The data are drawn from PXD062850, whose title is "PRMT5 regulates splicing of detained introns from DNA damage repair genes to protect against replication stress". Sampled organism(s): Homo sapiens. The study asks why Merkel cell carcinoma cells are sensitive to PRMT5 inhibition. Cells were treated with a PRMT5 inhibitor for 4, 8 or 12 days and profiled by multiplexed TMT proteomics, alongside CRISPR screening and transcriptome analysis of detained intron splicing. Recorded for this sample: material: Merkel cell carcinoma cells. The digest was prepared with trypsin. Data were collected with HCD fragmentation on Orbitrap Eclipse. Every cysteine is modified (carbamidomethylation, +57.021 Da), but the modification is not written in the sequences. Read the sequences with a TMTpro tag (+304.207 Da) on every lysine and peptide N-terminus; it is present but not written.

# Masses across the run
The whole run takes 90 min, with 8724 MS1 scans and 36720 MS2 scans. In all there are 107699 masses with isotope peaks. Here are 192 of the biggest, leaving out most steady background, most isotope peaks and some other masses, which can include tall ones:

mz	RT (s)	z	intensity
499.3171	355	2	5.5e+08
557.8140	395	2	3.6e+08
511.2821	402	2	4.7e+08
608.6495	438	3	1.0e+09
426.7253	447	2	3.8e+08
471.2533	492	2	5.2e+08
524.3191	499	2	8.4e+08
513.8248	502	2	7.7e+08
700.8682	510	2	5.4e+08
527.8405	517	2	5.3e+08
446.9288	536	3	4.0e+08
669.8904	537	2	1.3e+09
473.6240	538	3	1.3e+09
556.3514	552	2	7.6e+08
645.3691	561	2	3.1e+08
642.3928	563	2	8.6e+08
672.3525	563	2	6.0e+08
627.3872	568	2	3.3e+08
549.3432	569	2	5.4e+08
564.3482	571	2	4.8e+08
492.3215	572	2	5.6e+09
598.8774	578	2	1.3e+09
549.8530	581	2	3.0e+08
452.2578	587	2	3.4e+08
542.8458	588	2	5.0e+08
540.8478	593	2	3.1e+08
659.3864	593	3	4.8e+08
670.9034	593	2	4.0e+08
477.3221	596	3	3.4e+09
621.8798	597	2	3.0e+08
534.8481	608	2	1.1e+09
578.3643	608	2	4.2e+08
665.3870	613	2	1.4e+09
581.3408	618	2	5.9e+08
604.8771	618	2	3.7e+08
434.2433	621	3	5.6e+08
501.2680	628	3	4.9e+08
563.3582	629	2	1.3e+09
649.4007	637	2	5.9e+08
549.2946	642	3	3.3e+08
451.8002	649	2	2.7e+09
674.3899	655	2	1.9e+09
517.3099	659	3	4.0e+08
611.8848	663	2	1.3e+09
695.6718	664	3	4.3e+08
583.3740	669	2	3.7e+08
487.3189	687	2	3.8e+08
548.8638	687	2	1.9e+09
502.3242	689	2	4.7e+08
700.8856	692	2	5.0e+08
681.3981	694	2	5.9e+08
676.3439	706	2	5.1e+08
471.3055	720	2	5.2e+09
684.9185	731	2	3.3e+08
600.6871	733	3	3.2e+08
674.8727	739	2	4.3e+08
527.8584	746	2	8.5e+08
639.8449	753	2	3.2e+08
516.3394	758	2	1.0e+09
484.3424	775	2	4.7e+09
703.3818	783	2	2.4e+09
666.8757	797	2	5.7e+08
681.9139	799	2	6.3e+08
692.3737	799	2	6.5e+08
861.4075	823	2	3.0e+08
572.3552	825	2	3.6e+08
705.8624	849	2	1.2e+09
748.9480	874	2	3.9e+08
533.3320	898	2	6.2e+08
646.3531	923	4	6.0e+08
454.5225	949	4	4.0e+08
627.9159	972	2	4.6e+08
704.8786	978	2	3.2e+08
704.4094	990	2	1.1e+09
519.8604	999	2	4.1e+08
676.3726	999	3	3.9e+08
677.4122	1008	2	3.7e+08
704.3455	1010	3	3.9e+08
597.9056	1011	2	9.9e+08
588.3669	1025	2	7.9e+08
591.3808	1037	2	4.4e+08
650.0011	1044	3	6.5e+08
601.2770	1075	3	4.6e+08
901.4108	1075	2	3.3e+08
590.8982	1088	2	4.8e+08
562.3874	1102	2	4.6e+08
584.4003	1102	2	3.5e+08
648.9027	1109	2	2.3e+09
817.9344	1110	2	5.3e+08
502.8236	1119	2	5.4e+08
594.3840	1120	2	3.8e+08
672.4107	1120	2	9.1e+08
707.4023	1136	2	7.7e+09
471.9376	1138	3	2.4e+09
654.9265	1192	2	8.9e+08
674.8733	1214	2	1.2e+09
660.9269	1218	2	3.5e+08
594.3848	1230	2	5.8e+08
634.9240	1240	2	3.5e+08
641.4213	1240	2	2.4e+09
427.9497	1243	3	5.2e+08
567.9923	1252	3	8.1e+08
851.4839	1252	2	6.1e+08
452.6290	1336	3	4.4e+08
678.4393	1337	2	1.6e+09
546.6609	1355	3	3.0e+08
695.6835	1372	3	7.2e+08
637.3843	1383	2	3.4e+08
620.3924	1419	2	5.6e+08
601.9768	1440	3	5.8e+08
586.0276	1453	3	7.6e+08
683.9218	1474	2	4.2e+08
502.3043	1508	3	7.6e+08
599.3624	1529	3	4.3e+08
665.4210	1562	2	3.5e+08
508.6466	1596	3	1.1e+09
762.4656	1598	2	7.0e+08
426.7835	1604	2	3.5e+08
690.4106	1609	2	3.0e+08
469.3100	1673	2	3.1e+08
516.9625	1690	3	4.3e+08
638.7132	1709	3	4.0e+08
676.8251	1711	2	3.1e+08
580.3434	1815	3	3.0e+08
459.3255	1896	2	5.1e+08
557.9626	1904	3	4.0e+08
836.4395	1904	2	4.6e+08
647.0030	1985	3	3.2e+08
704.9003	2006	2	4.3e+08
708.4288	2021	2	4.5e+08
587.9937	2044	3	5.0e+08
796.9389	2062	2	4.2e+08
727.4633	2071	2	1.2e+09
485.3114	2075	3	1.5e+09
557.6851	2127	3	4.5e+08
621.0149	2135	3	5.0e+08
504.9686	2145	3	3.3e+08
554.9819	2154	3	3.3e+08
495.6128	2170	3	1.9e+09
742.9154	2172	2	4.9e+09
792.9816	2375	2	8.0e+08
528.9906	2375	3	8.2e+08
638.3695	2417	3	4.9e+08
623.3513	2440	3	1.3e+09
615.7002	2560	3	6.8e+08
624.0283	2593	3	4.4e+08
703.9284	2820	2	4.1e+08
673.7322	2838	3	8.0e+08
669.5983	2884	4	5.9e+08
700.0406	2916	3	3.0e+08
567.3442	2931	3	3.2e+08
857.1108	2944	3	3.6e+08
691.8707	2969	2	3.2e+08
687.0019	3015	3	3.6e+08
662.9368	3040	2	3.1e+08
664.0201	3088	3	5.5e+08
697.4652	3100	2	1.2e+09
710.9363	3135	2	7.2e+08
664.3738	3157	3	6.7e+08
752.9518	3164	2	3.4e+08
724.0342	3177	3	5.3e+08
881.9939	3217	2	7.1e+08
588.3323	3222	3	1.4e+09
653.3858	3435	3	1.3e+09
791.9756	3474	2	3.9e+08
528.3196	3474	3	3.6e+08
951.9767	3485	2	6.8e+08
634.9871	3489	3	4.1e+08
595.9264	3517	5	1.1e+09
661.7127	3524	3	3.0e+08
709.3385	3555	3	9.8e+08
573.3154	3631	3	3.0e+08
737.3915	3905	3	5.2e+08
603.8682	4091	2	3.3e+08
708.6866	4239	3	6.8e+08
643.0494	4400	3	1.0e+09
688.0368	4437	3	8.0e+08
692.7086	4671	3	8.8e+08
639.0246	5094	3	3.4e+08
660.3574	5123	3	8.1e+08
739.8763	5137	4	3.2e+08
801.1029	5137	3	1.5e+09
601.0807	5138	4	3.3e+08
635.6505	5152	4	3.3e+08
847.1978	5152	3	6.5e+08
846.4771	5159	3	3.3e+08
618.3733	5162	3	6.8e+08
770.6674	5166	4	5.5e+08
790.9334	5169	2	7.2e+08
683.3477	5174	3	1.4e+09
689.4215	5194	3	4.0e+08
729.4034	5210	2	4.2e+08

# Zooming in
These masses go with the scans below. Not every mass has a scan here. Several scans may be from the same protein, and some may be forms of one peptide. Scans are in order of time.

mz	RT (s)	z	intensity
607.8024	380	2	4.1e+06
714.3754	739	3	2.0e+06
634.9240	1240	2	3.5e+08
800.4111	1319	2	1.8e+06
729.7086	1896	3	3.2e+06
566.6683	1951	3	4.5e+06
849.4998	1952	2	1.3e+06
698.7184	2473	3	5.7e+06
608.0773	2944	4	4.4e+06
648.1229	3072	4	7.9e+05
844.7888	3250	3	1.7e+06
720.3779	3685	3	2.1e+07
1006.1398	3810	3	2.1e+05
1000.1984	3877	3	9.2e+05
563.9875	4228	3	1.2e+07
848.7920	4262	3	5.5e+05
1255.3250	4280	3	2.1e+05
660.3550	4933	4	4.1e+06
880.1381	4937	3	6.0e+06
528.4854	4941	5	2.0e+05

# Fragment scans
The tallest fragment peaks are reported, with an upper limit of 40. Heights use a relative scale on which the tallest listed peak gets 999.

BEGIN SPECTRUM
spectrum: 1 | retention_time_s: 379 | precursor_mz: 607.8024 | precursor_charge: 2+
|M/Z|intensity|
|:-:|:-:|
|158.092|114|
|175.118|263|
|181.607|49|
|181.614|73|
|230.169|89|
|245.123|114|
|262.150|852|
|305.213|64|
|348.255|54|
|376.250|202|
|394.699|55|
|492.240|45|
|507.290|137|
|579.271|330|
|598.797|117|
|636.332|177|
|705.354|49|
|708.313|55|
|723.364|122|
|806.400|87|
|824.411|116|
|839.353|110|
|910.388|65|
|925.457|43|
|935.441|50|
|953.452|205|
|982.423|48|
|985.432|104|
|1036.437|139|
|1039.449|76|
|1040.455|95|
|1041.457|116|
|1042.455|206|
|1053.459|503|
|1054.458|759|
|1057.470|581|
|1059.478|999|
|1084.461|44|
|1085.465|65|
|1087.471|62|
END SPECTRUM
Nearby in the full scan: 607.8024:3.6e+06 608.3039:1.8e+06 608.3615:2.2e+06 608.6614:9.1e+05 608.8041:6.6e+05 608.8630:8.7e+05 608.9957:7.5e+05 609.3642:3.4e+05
Suggested sequence: AMESTESR
Certainty: confident
Fragment assignments: 262.150 is y2, 579.271 is y5, 175.118 is y1, 953.452 is b6, 376.250 is b1, 636.332 is b3, 507.290 is b2, 723.364 is b4, 598.797 is parent-H2O 2+, 824.411 is b5, 158.092 is y1-NH3, 245.123 is y2-NH3, 839.353 is y7, 806.400 is b5-H2O, 305.213 is intact tag, 708.313 is y6, 348.255 is a1, 935.441 is b6-H2O, 705.354 is b4-H2O, 492.240 is y4, 925.457 is a6

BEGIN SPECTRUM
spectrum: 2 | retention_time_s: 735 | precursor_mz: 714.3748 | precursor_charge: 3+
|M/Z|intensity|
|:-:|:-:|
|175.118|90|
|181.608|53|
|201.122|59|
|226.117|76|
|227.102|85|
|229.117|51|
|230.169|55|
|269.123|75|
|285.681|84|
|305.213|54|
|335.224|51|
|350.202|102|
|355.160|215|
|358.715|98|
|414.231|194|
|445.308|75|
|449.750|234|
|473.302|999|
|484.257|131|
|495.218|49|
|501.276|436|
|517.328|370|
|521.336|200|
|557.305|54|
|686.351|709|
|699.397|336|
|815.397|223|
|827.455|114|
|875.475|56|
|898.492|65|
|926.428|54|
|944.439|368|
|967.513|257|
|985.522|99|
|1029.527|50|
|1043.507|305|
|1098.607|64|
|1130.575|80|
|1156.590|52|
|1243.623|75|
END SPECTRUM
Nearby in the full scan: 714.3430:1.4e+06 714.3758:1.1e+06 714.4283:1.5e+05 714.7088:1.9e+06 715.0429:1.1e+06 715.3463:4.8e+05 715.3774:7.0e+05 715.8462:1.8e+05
Suggested sequence: PAPEQASLVEEGQPQTR
Certainty: confident
Fragment assignments: 473.302 is b2, 686.351 is y6, 501.276 is y4, 944.439 is y8, 699.397 is b4, 1043.507 is y9, 967.513 is b7-H2O, 815.397 is y7, 355.160 is int(PEQ), 827.455 is b5, 985.522 is b7, 175.118 is y1, 227.102 is int(PE), 226.117 is int(QP), 445.308 is a2, 1243.623 is y11, 898.492 is b6, 1098.607 is b8, 201.122 is int(SL), 926.428 is y8-H2O, 305.213 is intact tag, 1156.590 is y10, 229.117 is int(VE)

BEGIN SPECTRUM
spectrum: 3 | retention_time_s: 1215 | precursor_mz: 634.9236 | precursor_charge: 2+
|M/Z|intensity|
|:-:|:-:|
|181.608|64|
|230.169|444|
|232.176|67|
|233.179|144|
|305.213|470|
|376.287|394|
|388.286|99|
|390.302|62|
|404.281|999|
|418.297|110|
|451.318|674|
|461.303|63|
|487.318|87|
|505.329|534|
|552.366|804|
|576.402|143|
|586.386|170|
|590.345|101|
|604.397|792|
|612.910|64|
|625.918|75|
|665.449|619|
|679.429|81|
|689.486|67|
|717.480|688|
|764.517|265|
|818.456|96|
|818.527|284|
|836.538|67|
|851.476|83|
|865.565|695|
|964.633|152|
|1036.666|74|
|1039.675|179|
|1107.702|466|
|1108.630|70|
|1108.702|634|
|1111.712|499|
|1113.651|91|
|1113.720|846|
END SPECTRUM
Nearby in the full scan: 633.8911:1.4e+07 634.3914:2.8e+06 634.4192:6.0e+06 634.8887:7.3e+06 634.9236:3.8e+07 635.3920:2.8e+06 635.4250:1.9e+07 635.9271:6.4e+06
Suggested sequence: no peptide assigned

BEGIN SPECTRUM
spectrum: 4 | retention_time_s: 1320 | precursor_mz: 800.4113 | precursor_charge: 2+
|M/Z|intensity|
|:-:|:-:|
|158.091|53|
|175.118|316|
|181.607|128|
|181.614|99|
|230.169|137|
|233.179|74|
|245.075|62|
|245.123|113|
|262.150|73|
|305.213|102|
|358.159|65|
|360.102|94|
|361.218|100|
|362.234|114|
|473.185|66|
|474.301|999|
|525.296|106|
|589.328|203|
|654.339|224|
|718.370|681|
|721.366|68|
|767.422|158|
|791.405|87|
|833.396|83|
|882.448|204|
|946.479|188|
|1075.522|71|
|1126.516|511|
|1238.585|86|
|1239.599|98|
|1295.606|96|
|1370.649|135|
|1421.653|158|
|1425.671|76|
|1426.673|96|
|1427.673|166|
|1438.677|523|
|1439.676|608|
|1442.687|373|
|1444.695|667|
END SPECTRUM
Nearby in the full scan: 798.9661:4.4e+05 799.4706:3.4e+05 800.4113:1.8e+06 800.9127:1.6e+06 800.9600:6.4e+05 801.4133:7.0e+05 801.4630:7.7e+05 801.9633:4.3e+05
Suggested sequence: GYEIDEDIVSR
Certainty: confident
Fragment assignments: 474.301 is y4, 718.370 is y6, 1126.516 is b7, 175.118 is y1, 654.339 is b3, 882.448 is b5, 589.328 is y5, 946.479 is y8, 767.422 is b4, 362.234 is b1, 245.123 is y2-NH3, 525.296 is b2, 305.213 is intact tag, 361.218 is y3, 1239.599 is b8, 360.102 is int(DED), 791.405 is parent-H2O 2+, 1238.585 is y10, 833.396 is y7, 262.150 is y2, 1075.522 is y9, 473.185 is int(IDED), 358.159 is int(EID), 245.075 is int(DE), 158.091 is y1-NH3

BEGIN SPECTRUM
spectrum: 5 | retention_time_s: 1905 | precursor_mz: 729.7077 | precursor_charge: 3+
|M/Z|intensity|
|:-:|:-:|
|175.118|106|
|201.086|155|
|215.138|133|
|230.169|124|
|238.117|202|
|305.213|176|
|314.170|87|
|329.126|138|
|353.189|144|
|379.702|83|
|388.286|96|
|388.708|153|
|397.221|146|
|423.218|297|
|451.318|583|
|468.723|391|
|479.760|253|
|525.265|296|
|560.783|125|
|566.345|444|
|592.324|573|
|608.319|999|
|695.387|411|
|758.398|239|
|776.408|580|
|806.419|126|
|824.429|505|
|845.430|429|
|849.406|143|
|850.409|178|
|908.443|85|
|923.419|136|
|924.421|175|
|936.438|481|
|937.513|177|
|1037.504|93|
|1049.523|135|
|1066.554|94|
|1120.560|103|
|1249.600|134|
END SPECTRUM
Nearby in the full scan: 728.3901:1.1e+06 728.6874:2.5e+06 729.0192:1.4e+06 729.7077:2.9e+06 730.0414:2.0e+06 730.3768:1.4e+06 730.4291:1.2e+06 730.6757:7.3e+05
Suggested sequence: no reliable match

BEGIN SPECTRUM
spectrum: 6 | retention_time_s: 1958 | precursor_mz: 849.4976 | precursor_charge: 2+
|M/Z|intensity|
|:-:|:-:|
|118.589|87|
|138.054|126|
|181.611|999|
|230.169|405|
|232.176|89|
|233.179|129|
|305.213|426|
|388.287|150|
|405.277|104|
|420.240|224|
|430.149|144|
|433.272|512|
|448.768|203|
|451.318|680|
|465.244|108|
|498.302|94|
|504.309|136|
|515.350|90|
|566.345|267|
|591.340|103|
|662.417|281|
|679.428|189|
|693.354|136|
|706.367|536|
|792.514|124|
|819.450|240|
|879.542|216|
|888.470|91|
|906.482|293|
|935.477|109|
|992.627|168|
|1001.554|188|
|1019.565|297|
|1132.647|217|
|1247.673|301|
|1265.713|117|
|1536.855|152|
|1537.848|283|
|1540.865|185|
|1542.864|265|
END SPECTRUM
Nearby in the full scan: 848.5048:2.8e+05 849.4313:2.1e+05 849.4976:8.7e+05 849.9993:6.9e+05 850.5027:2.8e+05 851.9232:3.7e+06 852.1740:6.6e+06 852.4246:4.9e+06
Suggested sequence: QASDLSLIDK
Certainty: confident
Fragment assignments: 451.318 is y1, 706.367 is b4, 433.272 is b1, 305.213 is intact tag, 1247.673 is b9, 1019.565 is b7, 906.482 is b6, 566.345 is y2, 819.450 is b5, 1132.647 is b8, 879.542 is y5, 679.428 is y3, 1001.554 is b7-H2O, 992.627 is y6, 504.309 is b2, 792.514 is y4, 1265.713 is y9, 405.277 is a1, 591.340 is b3, 888.470 is b6-H2O

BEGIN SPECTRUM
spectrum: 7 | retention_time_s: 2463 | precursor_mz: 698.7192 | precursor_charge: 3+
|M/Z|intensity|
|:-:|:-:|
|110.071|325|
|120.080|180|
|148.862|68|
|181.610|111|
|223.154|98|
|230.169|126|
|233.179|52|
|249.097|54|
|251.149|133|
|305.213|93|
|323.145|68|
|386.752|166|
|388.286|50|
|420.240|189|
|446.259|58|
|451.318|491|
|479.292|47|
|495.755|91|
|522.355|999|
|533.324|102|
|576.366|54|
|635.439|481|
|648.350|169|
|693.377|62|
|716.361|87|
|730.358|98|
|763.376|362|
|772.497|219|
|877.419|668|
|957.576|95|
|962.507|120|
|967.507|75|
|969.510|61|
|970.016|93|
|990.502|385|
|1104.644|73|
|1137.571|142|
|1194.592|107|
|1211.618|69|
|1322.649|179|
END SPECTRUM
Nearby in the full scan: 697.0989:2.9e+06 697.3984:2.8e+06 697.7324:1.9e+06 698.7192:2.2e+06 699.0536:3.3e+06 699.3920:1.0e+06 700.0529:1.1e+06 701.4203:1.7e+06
Suggested sequence: DLDDNLFGQHLAK
Certainty: confident
Fragment assignments: 522.355 is y2, 877.419 is b5, 451.318 is y1, 635.439 is y3, 990.502 is b6, 763.376 is b4, 110.071 is H immonium, 772.497 is y4, 420.240 is b1, 120.080 is F immonium, 1322.649 is b9, 648.350 is b3, 386.752 is y4 2+, 1137.571 is b7, 251.149 is int(HL), 962.507 is a6, 1194.592 is b8, 533.324 is b2, 730.358 is b10 2+, 223.154 is int(HL-CO), 957.576 is y6, 305.213 is intact tag, 1104.644 is y7, 323.145 is int(GQH), 479.292 is y6 2+

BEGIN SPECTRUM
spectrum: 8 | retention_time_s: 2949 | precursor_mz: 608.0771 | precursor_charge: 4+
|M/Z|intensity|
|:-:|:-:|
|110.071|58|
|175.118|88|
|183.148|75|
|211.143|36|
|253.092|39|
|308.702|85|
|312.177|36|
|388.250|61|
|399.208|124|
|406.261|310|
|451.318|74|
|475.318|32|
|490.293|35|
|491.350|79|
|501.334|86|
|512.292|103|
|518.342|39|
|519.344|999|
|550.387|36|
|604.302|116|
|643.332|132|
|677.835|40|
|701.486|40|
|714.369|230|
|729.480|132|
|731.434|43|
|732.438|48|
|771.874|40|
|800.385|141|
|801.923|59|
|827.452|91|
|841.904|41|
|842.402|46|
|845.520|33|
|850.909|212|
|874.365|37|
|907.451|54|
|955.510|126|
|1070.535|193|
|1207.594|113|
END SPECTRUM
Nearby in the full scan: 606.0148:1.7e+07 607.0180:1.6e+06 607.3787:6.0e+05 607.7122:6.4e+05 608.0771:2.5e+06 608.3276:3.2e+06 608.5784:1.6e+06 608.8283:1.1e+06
Suggested sequence: TLPLTGSTFHDQIAMLSHR
Certainty: confident
Fragment assignments: 519.344 is b2, 406.261 is b1, 714.369 is y6, 850.909 is y15 2+, 1070.535 is y9, 800.385 is y14 2+, 729.480 is b4, 643.332 is y5, 955.510 is y8, 399.208 is y3, 604.302 is y10 2+, 1207.594 is y10, 512.292 is y4, 827.452 is y7, 175.118 is y1, 501.334 is b2-H2O, 491.350 is a2, 183.148 is int(LP-CO), 801.923 is b12 2+, 110.071 is H immonium, 907.451 is y16 2+, 842.402 is y15-NH3 2+, 841.904 is y15-H2O 2+, 677.835 is y11 2+, 701.486 is a4, 771.874 is y13 2+, 253.092 is int(HD), 211.143 is int(LP), 312.177 is y2

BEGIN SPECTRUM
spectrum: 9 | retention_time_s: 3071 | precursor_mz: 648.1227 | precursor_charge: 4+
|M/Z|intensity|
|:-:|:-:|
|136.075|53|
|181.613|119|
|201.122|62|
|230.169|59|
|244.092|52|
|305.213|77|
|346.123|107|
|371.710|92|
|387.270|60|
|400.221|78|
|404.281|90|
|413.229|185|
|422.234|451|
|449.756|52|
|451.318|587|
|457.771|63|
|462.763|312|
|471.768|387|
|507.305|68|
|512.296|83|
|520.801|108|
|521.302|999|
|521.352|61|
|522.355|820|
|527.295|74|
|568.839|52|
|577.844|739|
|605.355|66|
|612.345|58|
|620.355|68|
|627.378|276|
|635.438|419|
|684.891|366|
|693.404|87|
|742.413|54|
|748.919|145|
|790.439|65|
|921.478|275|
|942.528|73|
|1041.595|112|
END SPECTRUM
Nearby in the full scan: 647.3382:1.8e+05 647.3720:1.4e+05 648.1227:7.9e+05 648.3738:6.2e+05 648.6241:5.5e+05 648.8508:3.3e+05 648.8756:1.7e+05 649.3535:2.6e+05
Suggested sequence: AATGHTVVLVDQTEDILAK
Certainty: confident
Fragment assignments: 521.302 is b8 2+, 522.355 is y2, 577.844 is b9 2+, 451.318 is y1, 422.234 is b6 2+, 635.438 is y3, 471.768 is b7 2+, 684.891 is b11 2+, 462.763 is b7-H2O 2+, 627.378 is b10 2+, 921.478 is b15 2+, 413.229 is b6-H2O 2+, 748.919 is b12 2+, 1041.595 is b8, 346.123 is int(TED), 371.710 is b5 2+, 512.296 is b8-H2O 2+, 305.213 is intact tag, 942.528 is b7, 605.355 is b4, 790.439 is b13-H2O 2+, 201.122 is int(TV), 742.413 is b5, 568.839 is b9-H2O 2+, 244.092 is int(DQ)

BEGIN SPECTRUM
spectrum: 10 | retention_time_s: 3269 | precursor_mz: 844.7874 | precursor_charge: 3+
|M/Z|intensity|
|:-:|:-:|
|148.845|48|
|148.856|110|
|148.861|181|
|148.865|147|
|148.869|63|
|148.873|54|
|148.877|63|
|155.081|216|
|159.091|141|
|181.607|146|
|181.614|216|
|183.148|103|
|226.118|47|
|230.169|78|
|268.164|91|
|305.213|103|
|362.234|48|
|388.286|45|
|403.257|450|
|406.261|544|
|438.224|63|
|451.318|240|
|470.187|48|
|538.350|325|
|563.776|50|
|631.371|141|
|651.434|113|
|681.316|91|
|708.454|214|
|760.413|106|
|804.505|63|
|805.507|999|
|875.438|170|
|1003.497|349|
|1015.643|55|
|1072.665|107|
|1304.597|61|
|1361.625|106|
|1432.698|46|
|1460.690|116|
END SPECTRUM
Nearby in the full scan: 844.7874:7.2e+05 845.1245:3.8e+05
Suggested sequence: TPQEDQWDGVGPIPGLSK
Certainty: confident
Fragment assignments: 805.507 is y5, 406.261 is b1, 403.257 is y5 2+, 1003.497 is b6, 538.350 is y2, 451.318 is y1, 155.081 is int(GP), 708.454 is y4, 875.438 is b5, 159.091 is W immonium, 631.371 is b3, 1460.690 is b10, 651.434 is y3, 1072.665 is y8, 1361.625 is b9, 760.413 is b4, 305.213 is intact tag, 268.164 is int(GPI), 1304.597 is b8, 1015.643 is y7, 470.187 is int(PQED), 226.118 is int(PQ), 1432.698 is a10

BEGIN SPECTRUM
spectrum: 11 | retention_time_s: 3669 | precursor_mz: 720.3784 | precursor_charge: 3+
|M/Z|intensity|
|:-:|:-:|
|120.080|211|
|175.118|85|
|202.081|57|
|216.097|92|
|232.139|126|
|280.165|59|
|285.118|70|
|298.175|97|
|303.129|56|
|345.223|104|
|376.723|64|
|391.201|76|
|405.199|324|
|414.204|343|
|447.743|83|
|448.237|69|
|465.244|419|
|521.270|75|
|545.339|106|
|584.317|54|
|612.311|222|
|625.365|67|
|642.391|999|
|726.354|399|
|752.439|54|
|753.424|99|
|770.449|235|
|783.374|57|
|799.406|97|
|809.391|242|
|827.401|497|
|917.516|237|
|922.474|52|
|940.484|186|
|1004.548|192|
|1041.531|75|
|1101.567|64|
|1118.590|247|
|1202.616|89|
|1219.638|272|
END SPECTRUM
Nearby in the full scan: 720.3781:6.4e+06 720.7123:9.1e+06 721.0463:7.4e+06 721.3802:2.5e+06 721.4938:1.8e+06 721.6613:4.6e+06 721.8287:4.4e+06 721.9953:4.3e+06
Suggested sequence: CFNTLTNSFQPSLLGR
Certainty: confident
Fragment assignments: 642.391 is y6, 827.401 is b4, 465.244 is b1, 726.354 is b3, 1219.638 is y11, 1118.590 is y10, 809.391 is b4-H2O, 917.516 is y8, 770.449 is y7, 612.311 is b2, 120.080 is F immonium, 1004.548 is y9, 940.484 is b5, 232.139 is y2, 545.339 is y5, 345.223 is y3, 753.424 is y7-NH3, 799.406 is a4, 298.175 is int(PSL), 216.097 is int(NT), 1202.616 is y11-NH3, 175.118 is y1, 1041.531 is b6, 285.118 is int(TNS-H2O), 625.365 is y6-NH3, 1101.567 is y10-NH3, 376.723 is y7-H2O 2+, 280.165 is int(PSL-H2O), 202.081 is int(NS), 303.129 is int(TNS), 752.439 is y7-H2O, 584.317 is a2, 922.474 is b5-H2O

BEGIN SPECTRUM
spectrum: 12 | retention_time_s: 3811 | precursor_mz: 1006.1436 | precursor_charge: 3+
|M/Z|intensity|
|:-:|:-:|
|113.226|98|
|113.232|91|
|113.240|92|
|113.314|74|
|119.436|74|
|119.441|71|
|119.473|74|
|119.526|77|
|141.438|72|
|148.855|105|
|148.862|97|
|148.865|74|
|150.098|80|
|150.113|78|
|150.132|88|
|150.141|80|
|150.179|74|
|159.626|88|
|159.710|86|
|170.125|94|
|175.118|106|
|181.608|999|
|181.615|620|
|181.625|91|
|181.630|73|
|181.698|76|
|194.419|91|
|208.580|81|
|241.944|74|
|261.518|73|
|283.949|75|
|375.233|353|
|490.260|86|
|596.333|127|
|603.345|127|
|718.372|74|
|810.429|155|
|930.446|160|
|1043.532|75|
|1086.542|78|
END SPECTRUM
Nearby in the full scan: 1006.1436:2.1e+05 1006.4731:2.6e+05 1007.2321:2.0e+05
Suggested sequence: AGYVDFENGQWATDDIPDDLN[Deamidated]SIR
Certainty: probable
Fragment assignments: 375.233 is y3, 930.446 is y8, 810.429 is b5, 603.345 is y5, 596.333 is b3, 175.118 is y1, 490.260 is y4, 1086.542 is b7, 1043.532 is y9, 718.372 is y6

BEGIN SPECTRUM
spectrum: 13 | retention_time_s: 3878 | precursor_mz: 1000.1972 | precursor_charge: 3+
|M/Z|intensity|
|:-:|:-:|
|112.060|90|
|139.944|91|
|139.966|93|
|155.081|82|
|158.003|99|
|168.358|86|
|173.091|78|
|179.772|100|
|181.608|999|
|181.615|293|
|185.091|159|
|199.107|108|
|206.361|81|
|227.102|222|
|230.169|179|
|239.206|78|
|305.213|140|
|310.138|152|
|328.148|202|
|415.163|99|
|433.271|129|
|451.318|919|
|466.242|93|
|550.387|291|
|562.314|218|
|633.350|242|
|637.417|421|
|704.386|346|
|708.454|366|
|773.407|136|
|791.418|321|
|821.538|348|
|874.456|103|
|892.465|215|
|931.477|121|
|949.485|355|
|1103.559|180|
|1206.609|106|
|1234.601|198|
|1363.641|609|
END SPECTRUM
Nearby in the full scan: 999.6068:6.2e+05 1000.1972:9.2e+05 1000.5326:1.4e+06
Suggested sequence: QEAASTGPGMEPETTATTILASVK
Certainty: confident
Fragment assignments: 451.318 is y1, 1363.641 is b11, 637.417 is y3, 708.454 is y4, 949.485 is b7, 821.538 is y5, 704.386 is b4, 791.418 is b5, 550.387 is y2, 633.350 is b3, 227.102 is int(EP), 562.314 is b2, 892.465 is b6, 328.148 is int(PET), 1234.601 is b10, 1103.559 is b9, 310.138 is int(PET-H2O), 305.213 is intact tag, 773.407 is b5-H2O, 433.271 is b1, 931.477 is b7-H2O, 199.107 is int(EP-CO), 1206.609 is a10, 874.456 is b6-H2O, 415.163 is int(PGME), 155.081 is int(GP), 173.091 is int(TA)

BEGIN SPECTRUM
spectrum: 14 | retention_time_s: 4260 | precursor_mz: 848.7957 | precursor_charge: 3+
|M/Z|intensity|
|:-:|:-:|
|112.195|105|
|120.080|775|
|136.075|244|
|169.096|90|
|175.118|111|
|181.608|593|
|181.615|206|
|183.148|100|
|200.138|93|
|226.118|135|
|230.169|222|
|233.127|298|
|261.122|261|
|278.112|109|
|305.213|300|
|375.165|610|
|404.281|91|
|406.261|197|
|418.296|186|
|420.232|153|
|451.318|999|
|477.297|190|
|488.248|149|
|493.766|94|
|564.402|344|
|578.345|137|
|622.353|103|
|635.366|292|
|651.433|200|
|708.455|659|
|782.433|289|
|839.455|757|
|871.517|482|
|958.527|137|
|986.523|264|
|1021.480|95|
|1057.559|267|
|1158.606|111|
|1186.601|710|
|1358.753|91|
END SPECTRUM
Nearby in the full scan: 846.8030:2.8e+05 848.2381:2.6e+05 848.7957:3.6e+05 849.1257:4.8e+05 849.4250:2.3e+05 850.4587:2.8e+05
Suggested sequence: TATGFGFAEPYNLYGSLK
Certainty: probable
Fragment assignments: 451.318 is y1, 120.080 is F immonium, 839.455 is b6, 1186.601 is b9, 708.455 is y4, 375.165 is int(PYN), 871.517 is y5, 564.402 is y2, 305.213 is intact tag, 233.127 is int(PY-CO), 635.366 is b4, 782.433 is b5, 1057.559 is b8, 986.523 is b7, 261.122 is int(PY), 136.075 is Y immonium, 651.433 is y3, 406.261 is b1, 477.297 is b2, 488.248 is int(PYNL), 578.345 is b3, 958.527 is a7, 1158.606 is a9, 278.112 is int(YN), 622.353 is y8-H2O 2+, 1358.753 is y9

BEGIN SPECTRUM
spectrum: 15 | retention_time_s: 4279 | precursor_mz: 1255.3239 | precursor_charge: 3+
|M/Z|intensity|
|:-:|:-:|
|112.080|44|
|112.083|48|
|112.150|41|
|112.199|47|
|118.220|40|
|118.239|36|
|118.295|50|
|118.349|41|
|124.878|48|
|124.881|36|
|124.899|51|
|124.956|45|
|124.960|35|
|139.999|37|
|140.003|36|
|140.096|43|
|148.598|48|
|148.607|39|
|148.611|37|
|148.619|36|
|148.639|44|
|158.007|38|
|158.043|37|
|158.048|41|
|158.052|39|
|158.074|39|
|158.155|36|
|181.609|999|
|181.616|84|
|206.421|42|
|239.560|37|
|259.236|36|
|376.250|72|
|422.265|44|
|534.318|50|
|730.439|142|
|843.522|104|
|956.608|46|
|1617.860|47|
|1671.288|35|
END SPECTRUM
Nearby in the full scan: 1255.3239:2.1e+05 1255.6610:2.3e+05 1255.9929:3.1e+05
Suggested sequence: ATGPVLISTADFEGPMPSAPPEAESPLASTSK
Certainty: possible
Fragment assignments: 730.439 is b5, 843.522 is b6, 376.250 is b1, 534.318 is b3, 1617.860 is y13, 956.608 is b7

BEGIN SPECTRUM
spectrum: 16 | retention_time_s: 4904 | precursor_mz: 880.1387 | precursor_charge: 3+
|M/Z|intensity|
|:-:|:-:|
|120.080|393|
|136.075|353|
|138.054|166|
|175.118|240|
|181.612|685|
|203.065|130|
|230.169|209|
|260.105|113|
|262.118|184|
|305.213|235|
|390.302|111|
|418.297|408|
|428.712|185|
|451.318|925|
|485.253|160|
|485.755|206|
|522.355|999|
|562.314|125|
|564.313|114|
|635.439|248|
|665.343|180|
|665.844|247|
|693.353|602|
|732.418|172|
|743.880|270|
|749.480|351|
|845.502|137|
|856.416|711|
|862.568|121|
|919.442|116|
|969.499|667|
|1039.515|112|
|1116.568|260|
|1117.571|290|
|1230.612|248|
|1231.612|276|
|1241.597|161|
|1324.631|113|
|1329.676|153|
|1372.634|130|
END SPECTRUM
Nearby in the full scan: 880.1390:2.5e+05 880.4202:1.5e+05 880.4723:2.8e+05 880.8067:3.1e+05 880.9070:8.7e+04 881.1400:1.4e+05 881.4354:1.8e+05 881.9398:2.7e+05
Suggested sequence: ICDYLFNVSDSSALNLAK
Certainty: confident
Fragment assignments: 522.355 is y2, 451.318 is y1, 856.416 is b4, 969.499 is b5, 693.353 is b3, 418.297 is b1, 120.080 is F immonium, 136.075 is Y immonium, 749.480 is y4, 1117.571 is b6 iso1, 1231.612 is b7 iso1, 1116.568 is b6, 1230.612 is b7, 635.439 is y3, 305.213 is intact tag, 262.118 is int(FN), 1329.676 is b8, 203.065 is int(SD), 862.568 is y5, 390.302 is a1

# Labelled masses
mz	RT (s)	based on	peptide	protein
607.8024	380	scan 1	AMESTESR	ADAR
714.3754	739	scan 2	PAPEQASLVEEGQPQTR	PKP4
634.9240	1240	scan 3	unassigned	-
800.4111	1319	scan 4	GYEIDEDIVSR	TOR1A
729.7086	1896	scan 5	unassigned	-
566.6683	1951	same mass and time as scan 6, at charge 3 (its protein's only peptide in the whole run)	QASDLSLIDK	TAF5 (rests on one peptide)
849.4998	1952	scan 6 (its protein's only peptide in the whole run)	QASDLSLIDK	TAF5 (rests on one peptide)
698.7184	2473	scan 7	DLDDNLFGQHLAK	TOR1A
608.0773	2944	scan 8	TLPLTGSTFHDQIAMLSHR	ADAR
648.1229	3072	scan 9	AATGHTVVLVDQTEDILAK	HADH
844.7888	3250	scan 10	TPQEDQWDGVGPIPGLSK	PKP4
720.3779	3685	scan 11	CFNTLTNSFQPSLLGR	ADAR
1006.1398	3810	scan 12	AGYVDFENGQWATDDIPDDLN[Deamidated]SIR	ADAR
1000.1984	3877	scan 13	QEAASTGPGMEPETTATTILASVK	PKP4
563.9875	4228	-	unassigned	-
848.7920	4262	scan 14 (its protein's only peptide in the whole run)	TATGFGFAEPYNLYGSLK	PIK3R2 (rests on one peptide)
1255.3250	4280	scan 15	ATGPVLISTADFEGPMPSAPPEAESPLASTSK (uncertain)	BOD1L1, if the peptide is right
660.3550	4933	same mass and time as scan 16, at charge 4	ICDYLFNVSDSSALNLAK	ADAR
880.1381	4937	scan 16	ICDYLFNVSDSSALNLAK	ADAR
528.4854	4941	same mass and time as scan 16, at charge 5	ICDYLFNVSDSSALNLAK	ADAR

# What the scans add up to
- Scans 1, 8, 11, 12 and 16: 5 peptides of Double-stranded RNA-specific adenosine deaminase (ADAR, P55265). These scans cover residues 303-320, 444-467, 832-866 and 980-987 of its 1226 residues.
- Scans 2, 10 and 13: 3 peptides of Plakophilin-4 (PKP4, Q99569). These scans cover residues 2-42 and 796-813 of its 1192 residues.
- Scans 4 and 7: 2 peptides of Torsin-1A (TOR1A, O14656). These scans cover residues 64-76 and 289-299 of its 332 residues.